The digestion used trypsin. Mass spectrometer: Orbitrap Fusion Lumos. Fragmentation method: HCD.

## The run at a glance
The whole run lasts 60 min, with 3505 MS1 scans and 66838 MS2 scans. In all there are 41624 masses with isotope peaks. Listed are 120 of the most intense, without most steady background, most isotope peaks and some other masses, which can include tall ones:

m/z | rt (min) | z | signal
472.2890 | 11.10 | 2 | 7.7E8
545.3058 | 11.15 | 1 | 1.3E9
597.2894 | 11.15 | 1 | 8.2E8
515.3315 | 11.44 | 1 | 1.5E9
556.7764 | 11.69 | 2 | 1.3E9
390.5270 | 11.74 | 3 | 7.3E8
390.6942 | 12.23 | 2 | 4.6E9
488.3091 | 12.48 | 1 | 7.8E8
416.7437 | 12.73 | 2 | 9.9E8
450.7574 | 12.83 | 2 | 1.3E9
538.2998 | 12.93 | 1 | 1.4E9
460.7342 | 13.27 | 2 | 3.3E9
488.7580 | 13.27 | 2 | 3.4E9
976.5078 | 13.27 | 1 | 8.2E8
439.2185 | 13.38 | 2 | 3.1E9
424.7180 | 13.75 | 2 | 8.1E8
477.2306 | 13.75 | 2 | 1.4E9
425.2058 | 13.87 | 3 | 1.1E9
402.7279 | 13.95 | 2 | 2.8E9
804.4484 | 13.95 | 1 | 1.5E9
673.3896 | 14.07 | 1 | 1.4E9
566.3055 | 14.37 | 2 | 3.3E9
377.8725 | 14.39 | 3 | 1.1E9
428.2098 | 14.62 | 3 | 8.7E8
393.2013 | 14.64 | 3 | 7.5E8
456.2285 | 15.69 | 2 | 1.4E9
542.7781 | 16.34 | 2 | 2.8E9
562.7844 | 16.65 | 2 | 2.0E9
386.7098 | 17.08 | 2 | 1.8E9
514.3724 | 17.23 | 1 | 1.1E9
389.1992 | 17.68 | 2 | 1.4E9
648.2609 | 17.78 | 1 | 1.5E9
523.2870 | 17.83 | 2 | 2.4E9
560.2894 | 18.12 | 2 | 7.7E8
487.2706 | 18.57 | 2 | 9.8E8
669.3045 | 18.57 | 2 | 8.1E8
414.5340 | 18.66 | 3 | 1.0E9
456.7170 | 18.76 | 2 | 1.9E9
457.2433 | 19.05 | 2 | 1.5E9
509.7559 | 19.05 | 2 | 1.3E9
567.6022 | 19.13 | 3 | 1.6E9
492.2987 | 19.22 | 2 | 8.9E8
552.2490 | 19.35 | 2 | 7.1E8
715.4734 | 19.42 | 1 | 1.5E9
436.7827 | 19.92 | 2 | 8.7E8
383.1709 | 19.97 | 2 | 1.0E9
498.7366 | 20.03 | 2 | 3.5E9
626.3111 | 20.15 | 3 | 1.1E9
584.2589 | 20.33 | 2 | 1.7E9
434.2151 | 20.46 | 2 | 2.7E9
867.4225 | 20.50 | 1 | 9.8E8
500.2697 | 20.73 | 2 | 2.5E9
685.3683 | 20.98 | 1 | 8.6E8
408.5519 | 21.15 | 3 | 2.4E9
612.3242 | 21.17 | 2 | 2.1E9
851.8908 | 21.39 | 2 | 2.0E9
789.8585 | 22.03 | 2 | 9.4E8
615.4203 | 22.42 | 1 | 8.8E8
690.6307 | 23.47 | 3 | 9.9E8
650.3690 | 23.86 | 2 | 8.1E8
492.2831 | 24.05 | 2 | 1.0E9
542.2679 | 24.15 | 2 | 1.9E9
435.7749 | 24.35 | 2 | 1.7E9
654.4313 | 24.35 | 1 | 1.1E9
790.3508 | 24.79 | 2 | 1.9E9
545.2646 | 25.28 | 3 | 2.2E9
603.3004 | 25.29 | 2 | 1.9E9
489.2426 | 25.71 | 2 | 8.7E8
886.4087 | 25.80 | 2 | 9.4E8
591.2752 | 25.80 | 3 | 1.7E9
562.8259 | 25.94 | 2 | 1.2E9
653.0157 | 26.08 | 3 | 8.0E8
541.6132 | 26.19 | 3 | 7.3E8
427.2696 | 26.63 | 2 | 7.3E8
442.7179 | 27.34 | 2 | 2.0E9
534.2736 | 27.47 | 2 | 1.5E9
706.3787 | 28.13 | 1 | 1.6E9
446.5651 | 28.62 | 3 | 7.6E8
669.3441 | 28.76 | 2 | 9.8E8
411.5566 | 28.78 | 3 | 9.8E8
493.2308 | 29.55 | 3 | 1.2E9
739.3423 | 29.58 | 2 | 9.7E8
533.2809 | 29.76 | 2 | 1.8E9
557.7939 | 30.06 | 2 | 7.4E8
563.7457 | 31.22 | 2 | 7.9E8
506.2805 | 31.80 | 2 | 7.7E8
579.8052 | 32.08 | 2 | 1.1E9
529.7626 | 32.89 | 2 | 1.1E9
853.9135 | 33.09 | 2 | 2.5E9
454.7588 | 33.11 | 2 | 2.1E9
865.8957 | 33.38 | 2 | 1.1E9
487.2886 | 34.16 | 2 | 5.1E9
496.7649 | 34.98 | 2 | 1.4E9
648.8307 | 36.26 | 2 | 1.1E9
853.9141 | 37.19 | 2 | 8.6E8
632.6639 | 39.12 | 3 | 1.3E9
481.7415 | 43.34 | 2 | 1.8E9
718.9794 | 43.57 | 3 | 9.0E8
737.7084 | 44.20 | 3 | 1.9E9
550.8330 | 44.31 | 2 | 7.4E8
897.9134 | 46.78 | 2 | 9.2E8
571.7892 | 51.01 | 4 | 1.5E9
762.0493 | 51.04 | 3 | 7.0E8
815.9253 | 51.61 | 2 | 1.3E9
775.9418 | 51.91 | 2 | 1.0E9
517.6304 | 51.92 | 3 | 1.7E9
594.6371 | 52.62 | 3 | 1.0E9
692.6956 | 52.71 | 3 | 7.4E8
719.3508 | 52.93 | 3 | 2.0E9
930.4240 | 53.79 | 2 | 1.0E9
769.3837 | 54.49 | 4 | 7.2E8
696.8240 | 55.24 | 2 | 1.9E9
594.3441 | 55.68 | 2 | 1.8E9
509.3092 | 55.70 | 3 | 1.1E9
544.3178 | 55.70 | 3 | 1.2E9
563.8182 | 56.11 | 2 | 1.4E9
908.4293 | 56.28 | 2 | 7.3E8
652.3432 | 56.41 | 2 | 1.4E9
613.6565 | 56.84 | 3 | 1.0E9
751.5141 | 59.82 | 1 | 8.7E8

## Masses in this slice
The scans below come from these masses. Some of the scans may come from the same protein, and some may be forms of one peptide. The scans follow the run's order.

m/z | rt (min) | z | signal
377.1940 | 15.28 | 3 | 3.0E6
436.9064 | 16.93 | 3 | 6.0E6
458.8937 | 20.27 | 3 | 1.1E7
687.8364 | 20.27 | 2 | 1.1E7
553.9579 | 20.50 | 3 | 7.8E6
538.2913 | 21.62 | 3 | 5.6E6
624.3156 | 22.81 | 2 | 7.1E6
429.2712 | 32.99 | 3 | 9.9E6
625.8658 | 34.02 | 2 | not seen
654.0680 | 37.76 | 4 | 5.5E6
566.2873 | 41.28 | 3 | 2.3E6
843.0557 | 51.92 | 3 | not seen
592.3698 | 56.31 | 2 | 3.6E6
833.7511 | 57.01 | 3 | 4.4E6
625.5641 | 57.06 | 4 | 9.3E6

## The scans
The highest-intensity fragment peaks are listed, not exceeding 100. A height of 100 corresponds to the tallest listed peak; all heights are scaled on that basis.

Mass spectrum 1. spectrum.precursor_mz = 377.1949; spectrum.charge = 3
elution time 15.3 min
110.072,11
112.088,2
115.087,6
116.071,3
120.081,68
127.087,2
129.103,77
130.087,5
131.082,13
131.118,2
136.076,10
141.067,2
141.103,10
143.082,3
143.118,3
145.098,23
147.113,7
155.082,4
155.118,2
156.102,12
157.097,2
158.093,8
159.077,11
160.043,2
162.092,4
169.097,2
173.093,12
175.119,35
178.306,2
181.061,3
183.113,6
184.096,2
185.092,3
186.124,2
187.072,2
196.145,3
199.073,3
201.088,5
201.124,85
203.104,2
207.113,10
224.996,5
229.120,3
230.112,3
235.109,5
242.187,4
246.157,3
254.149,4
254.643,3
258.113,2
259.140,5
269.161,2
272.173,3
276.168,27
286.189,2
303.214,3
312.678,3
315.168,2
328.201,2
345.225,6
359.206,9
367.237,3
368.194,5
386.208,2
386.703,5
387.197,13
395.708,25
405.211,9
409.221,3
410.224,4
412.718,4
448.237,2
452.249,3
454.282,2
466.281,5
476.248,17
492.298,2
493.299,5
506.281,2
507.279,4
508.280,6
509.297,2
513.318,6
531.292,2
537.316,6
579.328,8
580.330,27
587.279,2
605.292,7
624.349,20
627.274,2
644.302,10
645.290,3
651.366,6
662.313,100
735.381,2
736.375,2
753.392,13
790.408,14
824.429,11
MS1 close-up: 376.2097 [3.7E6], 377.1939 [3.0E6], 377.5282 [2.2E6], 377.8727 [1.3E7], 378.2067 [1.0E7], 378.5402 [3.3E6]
Leading candidate: FSAAESAYKR
Match probability: 99%
Peak assignments: 112.088 (R-NH3 immonium), 120.081 (F immonium), 136.076 (Y immonium), 158.093 (y1-NH3), 175.119 (y1), 207.113 (a2), 230.112 (internal SAA), 235.109 (b2), 269.161 (y4++), 286.189 (y2-NH3), 303.214 (y2), 312.678 (y5++), 368.194 (y6-H2O++), 412.718 (y7++), 448.237 (y8++), 466.281 (y3), 537.316 (y4), 624.349 (y5), 735.381 (y6-H2O), 753.392 (y6), 824.429 (y7)

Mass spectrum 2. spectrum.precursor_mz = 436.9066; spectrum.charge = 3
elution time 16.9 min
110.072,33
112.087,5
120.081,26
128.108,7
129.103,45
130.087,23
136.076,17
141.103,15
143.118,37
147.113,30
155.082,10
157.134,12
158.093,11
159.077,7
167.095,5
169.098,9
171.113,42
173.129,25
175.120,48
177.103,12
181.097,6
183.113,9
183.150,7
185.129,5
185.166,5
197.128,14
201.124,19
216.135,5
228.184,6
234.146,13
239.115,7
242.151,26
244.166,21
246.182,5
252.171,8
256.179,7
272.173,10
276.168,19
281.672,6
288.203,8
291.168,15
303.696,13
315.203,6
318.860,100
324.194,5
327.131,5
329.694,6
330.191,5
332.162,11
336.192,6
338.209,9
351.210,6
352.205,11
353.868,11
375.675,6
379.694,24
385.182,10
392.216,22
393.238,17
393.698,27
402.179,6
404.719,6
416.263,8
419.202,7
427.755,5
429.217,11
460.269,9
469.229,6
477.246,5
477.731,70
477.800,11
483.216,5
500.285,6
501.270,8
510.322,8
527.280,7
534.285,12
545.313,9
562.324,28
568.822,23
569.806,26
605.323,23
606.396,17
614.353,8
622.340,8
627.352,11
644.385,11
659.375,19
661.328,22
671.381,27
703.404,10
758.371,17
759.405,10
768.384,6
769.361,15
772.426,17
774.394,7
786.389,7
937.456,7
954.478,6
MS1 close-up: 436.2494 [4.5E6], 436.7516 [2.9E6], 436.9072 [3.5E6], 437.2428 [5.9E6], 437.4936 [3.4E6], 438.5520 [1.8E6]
Leading candidate: VAALPAPNDRER
Match probability: 99%
Peak assignments: 112.087 (R-NH3 immonium), 143.118 (a2), 158.093 (y1-NH3), 171.113 (b2), 175.120 (y1), 242.151 (b3), 327.131 (internal PND), 385.182 (y6-NH3++), 393.698 (y6++), 429.217 (y7++), 460.269 (y3), 469.229 (y8-NH3++), 534.285 (y9++), 569.806 (y10++), 605.323 (y11++), 768.384 (y6-H2O), 769.361 (y6-NH3), 786.389 (y6), 937.456 (y8-NH3), 954.478 (y8)

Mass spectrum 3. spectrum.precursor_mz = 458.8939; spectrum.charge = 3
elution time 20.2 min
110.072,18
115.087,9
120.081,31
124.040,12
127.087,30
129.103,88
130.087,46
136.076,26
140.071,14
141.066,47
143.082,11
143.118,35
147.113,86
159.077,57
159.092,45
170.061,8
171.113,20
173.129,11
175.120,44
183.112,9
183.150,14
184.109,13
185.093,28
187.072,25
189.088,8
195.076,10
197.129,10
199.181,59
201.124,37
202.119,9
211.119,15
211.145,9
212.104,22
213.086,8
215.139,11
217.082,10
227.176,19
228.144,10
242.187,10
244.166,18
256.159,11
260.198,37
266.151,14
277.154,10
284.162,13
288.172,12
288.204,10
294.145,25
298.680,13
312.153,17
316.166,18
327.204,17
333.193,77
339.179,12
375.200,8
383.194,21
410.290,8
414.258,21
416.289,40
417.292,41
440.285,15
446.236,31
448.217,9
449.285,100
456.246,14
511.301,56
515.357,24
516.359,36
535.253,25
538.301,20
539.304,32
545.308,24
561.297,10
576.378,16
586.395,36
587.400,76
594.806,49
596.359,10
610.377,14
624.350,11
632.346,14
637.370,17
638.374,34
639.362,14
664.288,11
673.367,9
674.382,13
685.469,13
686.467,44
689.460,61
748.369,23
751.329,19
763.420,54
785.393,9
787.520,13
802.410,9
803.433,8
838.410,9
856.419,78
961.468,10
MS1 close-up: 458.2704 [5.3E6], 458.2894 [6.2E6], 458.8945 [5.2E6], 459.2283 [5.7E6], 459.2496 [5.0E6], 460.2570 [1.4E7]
Leading candidate: GEARPLSESDWK
Match probability: 99%
Peak assignments: 129.103 (y1-H2O), 130.087 (y1-NH3), 147.113 (y1), 159.077 (a2), 159.092 (W immonium), 187.072 (b2), 316.166 (y2-NH3), 333.193 (y2), 448.217 (y3), 535.253 (y4), 594.806 (y10++), 624.350 (b6), 751.329 (y6), 961.468 (y8)
Probably mixed in: KSTPFAAQVAAER (3+), giving 175.120 (y1), 375.200 (y3), 446.236 (y4), 545.308 (y5), 632.346 (b6), 673.367 (y6)

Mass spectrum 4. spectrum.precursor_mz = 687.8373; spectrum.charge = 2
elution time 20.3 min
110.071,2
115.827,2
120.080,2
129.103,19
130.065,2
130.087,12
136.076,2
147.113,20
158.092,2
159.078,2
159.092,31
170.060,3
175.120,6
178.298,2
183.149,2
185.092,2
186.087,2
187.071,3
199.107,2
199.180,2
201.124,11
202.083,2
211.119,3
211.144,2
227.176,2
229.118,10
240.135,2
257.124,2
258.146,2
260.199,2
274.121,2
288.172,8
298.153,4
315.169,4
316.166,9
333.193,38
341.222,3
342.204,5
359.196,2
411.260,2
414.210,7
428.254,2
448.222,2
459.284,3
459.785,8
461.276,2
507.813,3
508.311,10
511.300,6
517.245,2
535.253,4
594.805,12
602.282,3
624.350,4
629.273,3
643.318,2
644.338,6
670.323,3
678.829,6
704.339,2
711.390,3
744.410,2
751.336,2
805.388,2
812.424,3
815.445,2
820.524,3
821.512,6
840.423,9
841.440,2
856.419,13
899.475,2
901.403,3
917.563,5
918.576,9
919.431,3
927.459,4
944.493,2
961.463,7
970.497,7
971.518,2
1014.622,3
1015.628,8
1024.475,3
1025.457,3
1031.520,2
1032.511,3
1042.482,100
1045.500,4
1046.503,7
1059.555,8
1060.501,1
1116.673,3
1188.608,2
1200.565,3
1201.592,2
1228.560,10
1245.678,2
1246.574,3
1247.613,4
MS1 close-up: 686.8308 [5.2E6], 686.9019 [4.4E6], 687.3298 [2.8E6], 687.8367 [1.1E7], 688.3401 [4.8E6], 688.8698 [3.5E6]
Same neutral mass as scan 3, in a different charge state and at about the same time. The peaks in common include scan 3's b6, y1, y2, y3, y4, y6, y8 and y10++.
Leading candidate: GEARPLSESDWK
Match probability: 99%
Peak assignments: 129.103 (y1-H2O), 130.087 (y1-NH3), 147.113 (y1), 159.078 (a2), 159.092 (W immonium), 183.149 (internal PL-CO), 187.071 (b2), 201.124 (internal LS), 211.144 (internal PL), 316.166 (y2-NH3), 333.193 (y2), 414.210 (b4), 448.222 (y3), 517.245 (y4-H2O), 535.253 (y4), 594.805 (y10++), 624.350 (b6), 678.829 (precursor-H2O++), 711.390 (b7), 751.336 (y6), 812.424 (a8), 840.423 (b8), 927.459 (b9), 961.463 (y8), 1024.475 (b10-H2O), 1025.457 (b10-NH3), 1042.482 (b10), 1188.608 (y10), 1200.565 (a11), 1228.560 (b11)

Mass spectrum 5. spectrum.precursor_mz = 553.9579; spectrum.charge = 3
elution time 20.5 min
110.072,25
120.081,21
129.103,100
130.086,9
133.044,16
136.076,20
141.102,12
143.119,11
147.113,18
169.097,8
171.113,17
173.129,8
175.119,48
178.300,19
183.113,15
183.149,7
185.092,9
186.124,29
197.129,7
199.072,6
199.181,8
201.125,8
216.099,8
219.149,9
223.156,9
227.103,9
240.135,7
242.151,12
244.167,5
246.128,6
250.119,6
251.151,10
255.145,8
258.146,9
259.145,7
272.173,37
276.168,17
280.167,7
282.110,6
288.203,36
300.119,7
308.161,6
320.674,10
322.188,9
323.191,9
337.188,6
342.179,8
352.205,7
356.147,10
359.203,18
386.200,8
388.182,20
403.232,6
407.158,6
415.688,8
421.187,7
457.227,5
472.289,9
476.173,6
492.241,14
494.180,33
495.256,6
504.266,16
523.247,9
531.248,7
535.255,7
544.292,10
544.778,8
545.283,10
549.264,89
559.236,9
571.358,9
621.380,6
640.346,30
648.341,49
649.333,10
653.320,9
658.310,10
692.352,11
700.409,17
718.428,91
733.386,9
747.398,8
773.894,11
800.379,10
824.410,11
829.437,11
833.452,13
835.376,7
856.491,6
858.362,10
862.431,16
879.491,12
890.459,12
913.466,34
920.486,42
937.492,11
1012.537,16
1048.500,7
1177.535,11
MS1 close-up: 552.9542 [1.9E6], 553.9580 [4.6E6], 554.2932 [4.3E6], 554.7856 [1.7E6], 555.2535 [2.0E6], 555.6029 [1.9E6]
Leading candidate: IGAVK(me)EGDEVVGSETR
Match probability: 45%
Alternatives: IGAVKEGDE(me)VVGSETR (15%); IGAVKE(me)GDEVVGSETR (10%)
Peak assignments under the best match: 143.119 (a2), 171.113 (b2), 175.119 (y1), 242.151 (b3), 259.145 (y2-NH3), 276.168 (y2), 388.182 (y3-NH3), 492.241 (y4), 531.248 (y5-H2O), 549.264 (y5), 648.341 (y6), 747.398 (y7), 773.894 (y15++), 913.466 (b9), 1012.537 (b10), 1048.500 (y10), 1177.535 (y11)

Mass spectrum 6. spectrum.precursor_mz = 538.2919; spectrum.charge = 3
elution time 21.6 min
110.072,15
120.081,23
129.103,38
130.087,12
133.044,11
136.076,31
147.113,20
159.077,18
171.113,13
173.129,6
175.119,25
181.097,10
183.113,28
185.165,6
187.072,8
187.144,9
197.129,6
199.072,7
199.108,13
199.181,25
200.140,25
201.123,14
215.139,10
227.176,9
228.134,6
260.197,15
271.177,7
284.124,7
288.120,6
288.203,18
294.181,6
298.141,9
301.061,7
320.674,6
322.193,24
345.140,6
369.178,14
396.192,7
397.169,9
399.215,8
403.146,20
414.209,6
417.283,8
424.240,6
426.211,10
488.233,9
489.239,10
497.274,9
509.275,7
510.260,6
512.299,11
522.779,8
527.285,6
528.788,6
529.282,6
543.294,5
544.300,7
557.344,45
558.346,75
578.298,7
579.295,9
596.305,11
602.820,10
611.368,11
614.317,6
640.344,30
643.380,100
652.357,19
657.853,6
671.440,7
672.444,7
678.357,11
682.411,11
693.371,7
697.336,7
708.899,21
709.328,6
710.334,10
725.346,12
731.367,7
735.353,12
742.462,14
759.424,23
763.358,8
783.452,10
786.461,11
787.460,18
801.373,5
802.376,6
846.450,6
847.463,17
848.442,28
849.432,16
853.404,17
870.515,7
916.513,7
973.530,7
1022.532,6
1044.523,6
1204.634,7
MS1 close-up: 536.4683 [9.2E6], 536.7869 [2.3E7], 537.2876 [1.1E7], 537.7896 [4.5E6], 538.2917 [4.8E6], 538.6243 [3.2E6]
Leading candidate: QVADLSEQVPEAAKK
Match probability: 99%
Peak assignments: 129.103 (y1-H2O), 130.087 (y1-NH3), 147.113 (y1), 200.140 (a2), 228.134 (b2), 271.177 (a3), 298.141 (internal PEA), 322.193 (y6++), 345.140 (internal SEQ), 369.178 (internal PEAA), 396.192 (b4-H2O), 397.169 (b4-NH3), 417.283 (y4), 497.274 (internal PEAAK), 509.275 (b5-H2O), 510.260 (b5-NH3), 527.285 (b5), 596.305 (b6-H2O), 614.317 (b6), 643.380 (y6), 657.853 (y12++), 693.371 (y13++), 725.346 (b7-H2O), 853.404 (b8-H2O), 870.515 (y8)

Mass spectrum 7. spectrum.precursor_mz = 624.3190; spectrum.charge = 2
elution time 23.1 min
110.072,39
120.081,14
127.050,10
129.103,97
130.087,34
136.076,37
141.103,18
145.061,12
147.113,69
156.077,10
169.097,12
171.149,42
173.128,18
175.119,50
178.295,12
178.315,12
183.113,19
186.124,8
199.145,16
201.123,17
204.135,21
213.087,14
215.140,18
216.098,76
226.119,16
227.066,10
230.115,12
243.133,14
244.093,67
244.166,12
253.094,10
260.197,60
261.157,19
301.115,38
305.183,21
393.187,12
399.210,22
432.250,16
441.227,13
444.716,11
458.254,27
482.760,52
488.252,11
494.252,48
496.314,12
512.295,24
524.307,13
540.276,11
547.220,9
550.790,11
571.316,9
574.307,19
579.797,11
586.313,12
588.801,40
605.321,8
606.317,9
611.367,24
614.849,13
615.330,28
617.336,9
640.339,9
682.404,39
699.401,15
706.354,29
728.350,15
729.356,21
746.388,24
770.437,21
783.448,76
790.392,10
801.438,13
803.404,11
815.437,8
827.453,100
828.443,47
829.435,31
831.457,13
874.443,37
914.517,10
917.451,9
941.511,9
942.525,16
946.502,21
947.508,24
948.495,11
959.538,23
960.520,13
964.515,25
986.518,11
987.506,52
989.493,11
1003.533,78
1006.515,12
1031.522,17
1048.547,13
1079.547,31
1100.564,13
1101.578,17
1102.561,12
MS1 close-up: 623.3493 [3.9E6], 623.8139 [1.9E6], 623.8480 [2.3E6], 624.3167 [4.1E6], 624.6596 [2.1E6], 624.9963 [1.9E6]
Leading candidate: APDHGALQPWR
Match probability: 99%
Peak assignments: 110.072 (H immonium), 141.103 (a2), 169.097 (b2), 175.119 (y1), 441.227 (y3-NH3), 458.254 (y3), 482.760 (y8++), 540.276 (y9++), 579.797 (y10-H2O++), 586.313 (y4), 588.801 (y10++), 699.401 (y5), 770.437 (y6), 790.392 (b8), 827.453 (y7), 964.515 (y8), 1079.547 (y9)

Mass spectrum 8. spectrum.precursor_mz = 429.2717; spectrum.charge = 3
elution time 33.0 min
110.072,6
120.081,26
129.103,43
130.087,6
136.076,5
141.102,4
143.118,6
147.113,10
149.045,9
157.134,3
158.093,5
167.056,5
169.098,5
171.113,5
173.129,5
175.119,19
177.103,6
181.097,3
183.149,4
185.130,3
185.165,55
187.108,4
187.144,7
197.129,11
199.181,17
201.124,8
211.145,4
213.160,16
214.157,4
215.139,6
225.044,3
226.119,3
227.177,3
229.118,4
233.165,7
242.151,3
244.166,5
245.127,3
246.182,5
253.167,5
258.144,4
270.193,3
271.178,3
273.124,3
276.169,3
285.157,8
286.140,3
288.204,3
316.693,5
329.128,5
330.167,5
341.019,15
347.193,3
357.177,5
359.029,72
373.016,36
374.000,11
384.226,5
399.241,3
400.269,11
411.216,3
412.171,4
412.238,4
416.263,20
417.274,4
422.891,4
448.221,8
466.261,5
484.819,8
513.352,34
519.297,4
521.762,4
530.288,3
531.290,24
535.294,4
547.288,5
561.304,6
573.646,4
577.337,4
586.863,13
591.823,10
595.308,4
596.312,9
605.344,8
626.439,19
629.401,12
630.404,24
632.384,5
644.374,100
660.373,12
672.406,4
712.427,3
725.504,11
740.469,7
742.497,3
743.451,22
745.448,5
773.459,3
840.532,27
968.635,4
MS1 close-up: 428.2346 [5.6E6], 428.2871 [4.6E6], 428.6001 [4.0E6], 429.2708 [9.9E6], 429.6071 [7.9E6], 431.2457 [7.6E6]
Leading candidate: LGFKDVLIRPK
Match probability: 99%
Peak assignments: 120.081 (F immonium), 129.103 (y1-H2O), 130.087 (y1-NH3), 143.118 (a2), 147.113 (y1), 171.113 (b2), 244.166 (y2), 400.269 (y3), 448.221 (internal GFKD), 484.819 (y8++), 513.352 (y4), 561.304 (b5), 586.863 (y10++), 626.439 (y5), 660.373 (b6), 725.504 (y6), 773.459 (b7), 840.532 (y7), 968.635 (y8)

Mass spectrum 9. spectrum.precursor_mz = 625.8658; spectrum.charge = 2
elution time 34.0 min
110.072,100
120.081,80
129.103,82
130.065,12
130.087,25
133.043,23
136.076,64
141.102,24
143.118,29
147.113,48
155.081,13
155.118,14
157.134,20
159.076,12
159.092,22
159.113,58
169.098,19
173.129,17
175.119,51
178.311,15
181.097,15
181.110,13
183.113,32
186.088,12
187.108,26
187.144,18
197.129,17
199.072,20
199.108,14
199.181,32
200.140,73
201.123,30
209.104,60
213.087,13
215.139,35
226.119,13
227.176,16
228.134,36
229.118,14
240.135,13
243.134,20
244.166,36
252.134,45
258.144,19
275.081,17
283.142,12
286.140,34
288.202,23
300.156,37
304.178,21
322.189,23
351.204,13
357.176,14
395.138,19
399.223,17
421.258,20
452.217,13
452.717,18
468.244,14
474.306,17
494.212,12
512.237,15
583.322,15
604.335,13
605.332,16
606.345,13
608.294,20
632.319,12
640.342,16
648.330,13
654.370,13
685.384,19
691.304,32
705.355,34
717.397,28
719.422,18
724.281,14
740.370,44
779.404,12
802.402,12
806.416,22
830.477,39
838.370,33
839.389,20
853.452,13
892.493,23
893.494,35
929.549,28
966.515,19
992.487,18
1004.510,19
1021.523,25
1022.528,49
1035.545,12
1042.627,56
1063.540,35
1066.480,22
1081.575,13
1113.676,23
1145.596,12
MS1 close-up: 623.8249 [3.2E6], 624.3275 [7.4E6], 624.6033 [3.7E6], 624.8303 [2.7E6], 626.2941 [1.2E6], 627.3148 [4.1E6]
Leading candidate: HALVIGADVLSR
Match probability: 99%
Peak assignments: 110.072 (H immonium), 175.119 (y1), 181.110 (a2), 209.104 (b2), 304.178 (b3-H2O), 322.189 (b3), 421.258 (b4), 474.306 (y4), 717.397 (y7), 830.477 (y8), 929.549 (y9), 1042.627 (y10), 1113.676 (y11)

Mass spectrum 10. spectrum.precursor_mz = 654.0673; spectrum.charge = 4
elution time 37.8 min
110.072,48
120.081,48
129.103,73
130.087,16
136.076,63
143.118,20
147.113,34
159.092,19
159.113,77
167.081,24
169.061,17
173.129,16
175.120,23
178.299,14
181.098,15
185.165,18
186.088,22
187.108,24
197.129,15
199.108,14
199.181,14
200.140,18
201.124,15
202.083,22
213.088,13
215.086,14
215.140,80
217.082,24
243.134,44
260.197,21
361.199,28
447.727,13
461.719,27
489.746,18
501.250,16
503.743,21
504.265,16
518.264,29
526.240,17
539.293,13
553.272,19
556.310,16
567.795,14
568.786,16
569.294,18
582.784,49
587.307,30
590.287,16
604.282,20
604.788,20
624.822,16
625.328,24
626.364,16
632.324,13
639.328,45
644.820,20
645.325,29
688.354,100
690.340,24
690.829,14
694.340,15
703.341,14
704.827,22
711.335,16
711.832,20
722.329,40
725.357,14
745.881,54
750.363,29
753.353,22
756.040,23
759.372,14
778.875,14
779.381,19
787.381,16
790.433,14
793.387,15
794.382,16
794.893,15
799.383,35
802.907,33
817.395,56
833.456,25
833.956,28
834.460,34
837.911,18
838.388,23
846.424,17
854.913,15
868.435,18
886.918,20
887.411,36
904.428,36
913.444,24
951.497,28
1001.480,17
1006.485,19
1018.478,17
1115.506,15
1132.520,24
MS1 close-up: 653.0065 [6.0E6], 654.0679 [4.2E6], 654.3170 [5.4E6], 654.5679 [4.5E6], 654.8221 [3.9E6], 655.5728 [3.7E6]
Leading candidate: LEGAWHGLHYLVNNSETD(cam)EMLK
Match probability: 35%
Alternatives: LEGAWHGLHYLVNNSETDE(cam)MLK (20%); LEGAWHGLHYLVNNSETDEM(cam)LK (15%)
Peak assignments under the best match: 110.072 (H immonium), 129.103 (y1-H2O), 130.087 (y1-NH3), 136.076 (Y immonium), 147.113 (y1), 159.092 (W immonium), 215.140 (a2), 243.134 (b2), 260.197 (y2), 461.719 (y7++), 501.250 (b9++), 582.784 (b10++), 639.328 (b11++), 694.340 (b6), 725.357 (y12++), 745.881 (b13++), 793.387 (y6), 794.382 (b14-NH3++), 802.907 (b14++), 837.911 (b15-NH3++), 846.424 (b15++), 1001.480 (b9)

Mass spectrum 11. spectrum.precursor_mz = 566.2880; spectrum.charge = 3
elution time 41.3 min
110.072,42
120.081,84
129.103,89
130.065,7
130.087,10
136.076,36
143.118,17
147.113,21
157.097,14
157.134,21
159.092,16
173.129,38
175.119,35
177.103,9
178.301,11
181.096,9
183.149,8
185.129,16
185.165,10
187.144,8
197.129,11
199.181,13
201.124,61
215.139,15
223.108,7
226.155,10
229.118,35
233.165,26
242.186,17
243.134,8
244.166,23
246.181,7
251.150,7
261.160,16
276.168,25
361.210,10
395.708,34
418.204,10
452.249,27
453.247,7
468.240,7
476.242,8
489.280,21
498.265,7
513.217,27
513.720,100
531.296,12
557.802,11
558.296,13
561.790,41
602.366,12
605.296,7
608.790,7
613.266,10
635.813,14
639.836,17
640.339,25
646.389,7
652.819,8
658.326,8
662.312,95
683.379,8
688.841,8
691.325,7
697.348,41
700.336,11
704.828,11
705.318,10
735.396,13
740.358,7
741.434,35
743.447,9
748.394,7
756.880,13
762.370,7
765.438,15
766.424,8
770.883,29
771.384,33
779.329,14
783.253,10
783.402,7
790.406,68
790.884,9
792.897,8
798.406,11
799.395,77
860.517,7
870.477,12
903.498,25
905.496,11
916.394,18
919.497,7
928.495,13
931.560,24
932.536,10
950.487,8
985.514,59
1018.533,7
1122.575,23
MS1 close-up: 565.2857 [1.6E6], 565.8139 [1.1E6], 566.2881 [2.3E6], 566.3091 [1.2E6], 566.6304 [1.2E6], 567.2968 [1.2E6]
Leading candidate: VGFN(deam)GVHGYYIQVSR
Match probability: 98%
Peak assignments: 110.072 (H immonium), 120.081 (F immonium), 129.103 (a2), 136.076 (Y immonium), 157.097 (b2), 175.119 (y1), 489.280 (y4), 561.790 (y9++), 602.366 (y5), 639.836 (y11++), 640.339 (y11++ isotope), 688.841 (y12-NH3++), 697.348 (y12++), 748.394 (y6-NH3), 762.370 (y13-NH3++), 770.883 (y13++), 771.384 (y13++ isotope), 790.884 (y14-NH3++), 799.395 (y14++), 928.495 (y7), 985.514 (y8), 1122.575 (y9)

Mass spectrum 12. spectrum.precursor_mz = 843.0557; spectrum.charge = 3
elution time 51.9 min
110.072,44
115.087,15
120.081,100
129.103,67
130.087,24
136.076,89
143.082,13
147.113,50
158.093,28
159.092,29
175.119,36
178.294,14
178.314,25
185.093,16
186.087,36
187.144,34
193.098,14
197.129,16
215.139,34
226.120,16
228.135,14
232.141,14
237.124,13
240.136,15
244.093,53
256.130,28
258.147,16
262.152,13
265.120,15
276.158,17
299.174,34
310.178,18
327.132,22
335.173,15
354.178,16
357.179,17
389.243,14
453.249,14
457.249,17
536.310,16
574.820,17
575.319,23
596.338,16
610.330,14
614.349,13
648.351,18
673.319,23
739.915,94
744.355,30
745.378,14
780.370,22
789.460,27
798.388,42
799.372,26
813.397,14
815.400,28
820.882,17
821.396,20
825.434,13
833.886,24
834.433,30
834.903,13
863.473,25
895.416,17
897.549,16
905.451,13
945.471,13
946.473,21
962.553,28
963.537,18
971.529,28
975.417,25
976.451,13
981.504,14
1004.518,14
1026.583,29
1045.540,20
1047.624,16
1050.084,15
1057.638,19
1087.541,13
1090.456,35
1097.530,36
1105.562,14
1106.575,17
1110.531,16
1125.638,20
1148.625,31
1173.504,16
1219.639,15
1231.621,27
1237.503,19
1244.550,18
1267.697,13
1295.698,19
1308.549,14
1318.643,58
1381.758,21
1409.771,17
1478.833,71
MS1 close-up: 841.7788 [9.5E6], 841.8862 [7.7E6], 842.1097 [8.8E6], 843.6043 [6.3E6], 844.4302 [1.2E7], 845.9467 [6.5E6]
Leading candidate: AAGYELGKDVTLAM(ox)DC(cam)AASEFYK isolated at M+1
Match probability: 99%
Peak assignments: 115.087 (a2), 120.081 (F immonium), 129.103 (y1-H2O), 130.087 (y1-NH3), 136.076 (Y immonium), 143.082 (b2), 147.113 (y1), 310.178 (y2), 457.249 (y3), 673.319 (y5), 744.355 (y6), 798.388 (y7-NH3), 815.400 (y7), 821.396 (precursor-CH4SO+++), 905.451 (b9), 975.417 (y8), 1004.518 (b10), 1087.541 (b11-H2O), 1090.456 (y9), 1105.562 (b11), 1106.575 (b11 isotope), 1173.504 (y10-CH4SO), 1237.503 (y10), 1308.549 (y11)

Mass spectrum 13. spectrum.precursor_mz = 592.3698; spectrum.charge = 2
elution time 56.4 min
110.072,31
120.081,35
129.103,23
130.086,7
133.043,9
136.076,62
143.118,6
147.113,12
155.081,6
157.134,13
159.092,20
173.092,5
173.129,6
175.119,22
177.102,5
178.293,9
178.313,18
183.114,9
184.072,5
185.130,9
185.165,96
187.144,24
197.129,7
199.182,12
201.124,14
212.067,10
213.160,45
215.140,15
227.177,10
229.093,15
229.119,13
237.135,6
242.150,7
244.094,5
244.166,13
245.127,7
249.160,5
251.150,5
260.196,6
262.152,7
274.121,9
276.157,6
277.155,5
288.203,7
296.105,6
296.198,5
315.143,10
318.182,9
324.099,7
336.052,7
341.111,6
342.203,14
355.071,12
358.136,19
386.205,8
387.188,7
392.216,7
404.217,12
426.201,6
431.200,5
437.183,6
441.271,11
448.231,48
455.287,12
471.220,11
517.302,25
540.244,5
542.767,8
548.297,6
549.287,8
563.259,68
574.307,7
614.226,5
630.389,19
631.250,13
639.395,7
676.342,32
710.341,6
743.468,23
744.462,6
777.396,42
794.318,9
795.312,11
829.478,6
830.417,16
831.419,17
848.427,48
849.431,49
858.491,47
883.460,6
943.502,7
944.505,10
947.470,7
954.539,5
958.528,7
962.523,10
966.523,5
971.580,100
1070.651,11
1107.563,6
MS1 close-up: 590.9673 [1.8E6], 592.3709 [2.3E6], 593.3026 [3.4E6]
Leading candidate: LVLDLLLQEK
Match probability: 99%
Peak assignments: 129.103 (y1-H2O), 130.086 (y1-NH3), 147.113 (y1), 185.165 (a2), 213.160 (b2), 276.157 (y2), 342.203 (internal LDL), 386.205 (y3-H2O), 387.188 (y3-NH3), 404.217 (y3), 441.271 (b4), 455.287 (internal LDLL), 517.302 (y4), 630.389 (y5), 743.468 (y6), 858.491 (y7), 971.580 (y8), 1070.651 (y9)

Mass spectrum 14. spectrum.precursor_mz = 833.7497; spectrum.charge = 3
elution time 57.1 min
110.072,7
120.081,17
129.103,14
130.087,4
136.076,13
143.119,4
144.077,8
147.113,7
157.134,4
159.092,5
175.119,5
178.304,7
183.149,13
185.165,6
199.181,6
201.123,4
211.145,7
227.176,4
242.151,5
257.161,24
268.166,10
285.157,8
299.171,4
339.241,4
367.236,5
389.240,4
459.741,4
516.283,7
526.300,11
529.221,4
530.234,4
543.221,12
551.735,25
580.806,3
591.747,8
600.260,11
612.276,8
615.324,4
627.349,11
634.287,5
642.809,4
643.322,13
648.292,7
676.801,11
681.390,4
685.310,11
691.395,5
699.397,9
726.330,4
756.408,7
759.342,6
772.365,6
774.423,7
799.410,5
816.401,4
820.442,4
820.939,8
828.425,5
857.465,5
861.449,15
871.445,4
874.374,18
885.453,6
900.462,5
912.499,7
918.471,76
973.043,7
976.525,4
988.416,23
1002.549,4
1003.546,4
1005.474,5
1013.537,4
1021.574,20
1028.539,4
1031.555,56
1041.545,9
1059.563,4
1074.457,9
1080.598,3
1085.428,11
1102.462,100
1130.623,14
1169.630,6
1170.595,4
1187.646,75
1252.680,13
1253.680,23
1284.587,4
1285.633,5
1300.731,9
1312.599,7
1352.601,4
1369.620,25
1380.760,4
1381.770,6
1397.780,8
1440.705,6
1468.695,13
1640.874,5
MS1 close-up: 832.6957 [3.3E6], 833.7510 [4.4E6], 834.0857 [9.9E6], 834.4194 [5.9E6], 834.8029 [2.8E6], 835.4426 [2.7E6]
Leading candidate: YRYEFDNNPLGVIGSFTHVE(me)K
Match probability: 90%
Peak assignments: 110.072 (H immonium), 120.081 (F immonium), 129.103 (y1-H2O), 130.087 (y1-NH3), 136.076 (Y immonium), 147.113 (y1), 183.149 (internal PL-CO), 211.145 (internal PL), 268.166 (internal PLG), 367.236 (internal PLGV), 389.240 (y3), 459.741 (y8++), 516.283 (y9++), 526.300 (y4), 543.221 (b8-NH3++), 551.735 (b8++), 591.747 (b9-NH3++), 600.260 (b9++), 612.276 (b4), 627.349 (y5), 648.292 (b10-NH3++), 676.801 (b11-NH3++), 685.310 (b11++), 699.397 (y13++), 726.330 (b12-NH3++), 759.342 (b5), 774.423 (y6), 861.449 (y7), 874.374 (b6), 900.462 (y8-H2O), 918.471 (y8), 988.416 (b7), 1013.537 (y9-H2O), 1031.555 (y9), 1085.428 (b8-NH3), 1102.462 (b8), 1130.623 (y10), 1169.630 (y11-H2O), 1187.646 (y11), 1300.731 (y12), 1312.599 (b10), 1352.601 (b11-NH3), 1369.620 (b11), 1380.760 (y13-NH3), 1381.770 (y13-NH3 isotope), 1397.780 (y13), 1468.695 (b12)

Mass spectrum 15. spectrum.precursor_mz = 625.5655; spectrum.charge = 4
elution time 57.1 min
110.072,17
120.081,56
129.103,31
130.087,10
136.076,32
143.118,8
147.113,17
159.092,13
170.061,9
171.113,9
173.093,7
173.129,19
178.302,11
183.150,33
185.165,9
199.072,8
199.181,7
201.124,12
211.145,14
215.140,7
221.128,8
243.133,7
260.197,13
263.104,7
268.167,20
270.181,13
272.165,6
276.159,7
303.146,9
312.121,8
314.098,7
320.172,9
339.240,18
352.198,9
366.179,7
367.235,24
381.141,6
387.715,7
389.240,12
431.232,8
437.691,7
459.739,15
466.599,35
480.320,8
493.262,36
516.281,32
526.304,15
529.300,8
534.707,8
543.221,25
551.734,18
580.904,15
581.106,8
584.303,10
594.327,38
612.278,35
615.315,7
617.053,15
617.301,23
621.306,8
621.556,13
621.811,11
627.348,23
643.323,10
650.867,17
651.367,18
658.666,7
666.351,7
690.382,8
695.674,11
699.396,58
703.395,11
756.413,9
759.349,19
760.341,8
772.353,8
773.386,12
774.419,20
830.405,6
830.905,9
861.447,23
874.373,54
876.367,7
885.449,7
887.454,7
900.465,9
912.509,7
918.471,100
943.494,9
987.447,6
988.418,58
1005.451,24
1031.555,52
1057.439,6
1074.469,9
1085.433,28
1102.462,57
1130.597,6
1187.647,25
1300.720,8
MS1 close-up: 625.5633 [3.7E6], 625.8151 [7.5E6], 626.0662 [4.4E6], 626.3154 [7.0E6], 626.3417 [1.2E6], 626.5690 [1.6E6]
Same neutral mass as scan 14, at another charge and at about the same time. Recurring here: that scan's y7, y8, y8++, y9, y9++, y11, y12 and y13++.
Leading candidate: YRYEFDNNPLGVIGSFTHVE(me)K
Match probability: 85%
Peak assignments: 110.072 (H immonium), 120.081 (F immonium), 129.103 (y1-H2O), 130.087 (y1-NH3), 136.076 (Y immonium), 143.118 (internal LG-CO), 147.113 (y1), 171.113 (internal LG), 183.150 (internal PL-CO), 211.145 (internal PL), 215.140 (internal VE(me)-CO), 243.133 (internal VE(me)), 263.104 (internal FD), 268.167 (internal PLG), 270.181 (internal LGV), 303.146 (b2-NH3), 320.172 (b2), 367.235 (internal PLGV), 387.715 (y6++), 389.240 (y3), 431.232 (y7++), 437.691 (b6++), 459.739 (y8++), 466.599 (y13+++), 480.320 (internal PLGVI), 516.281 (y9++), 526.304 (y4), 543.221 (b8-NH3++), 551.734 (b8++), 594.327 (y11++), 612.278 (b4), 621.306 (precursor-NH3++++), 621.556 (precursor-NH3++++ isotope), 621.811 (precursor-NH3++++ 2nd isotope), 627.348 (y5), 650.867 (y12++), 651.367 (y12++ isotope), 699.396 (y13++), 756.413 (y14++), 759.349 (b5), 774.419 (y6), 861.447 (y7), 874.373 (b6), 900.465 (y8-H2O), 918.471 (y8), 988.418 (b7), 1031.555 (y9), 1074.469 (a8), 1085.433 (b8-NH3), 1102.462 (b8), 1187.647 (y11), 1300.720 (y12)

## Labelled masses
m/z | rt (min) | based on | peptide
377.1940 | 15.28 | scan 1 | FSAAESAYKR
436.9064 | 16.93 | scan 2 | VAALPAPNDRER
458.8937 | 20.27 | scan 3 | GEARPLSESDWK
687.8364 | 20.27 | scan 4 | GEARPLSESDWK
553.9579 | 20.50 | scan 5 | IGAVK(me)EGDEVVGSETR (only a guess)
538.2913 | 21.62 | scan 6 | QVADLSEQVPEAAKK
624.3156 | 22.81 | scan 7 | APDHGALQPWR
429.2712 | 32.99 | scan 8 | LGFKDVLIRPK
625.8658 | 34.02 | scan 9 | HALVIGADVLSR
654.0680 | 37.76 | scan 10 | LEGAWHGLHYLVNNSETD(cam)EMLK (only a guess)
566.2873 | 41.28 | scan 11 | VGFN(deam)GVHGYYIQVSR
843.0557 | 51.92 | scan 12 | AAGYELGKDVTLAM(ox)DC(cam)AASEFYK isolated at M+1
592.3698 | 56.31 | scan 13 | LVLDLLLQEK
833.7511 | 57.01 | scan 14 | YRYEFDNNPLGVIGSFTHVE(me)K
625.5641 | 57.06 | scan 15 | YRYEFDNNPLGVIGSFTHVE(me)K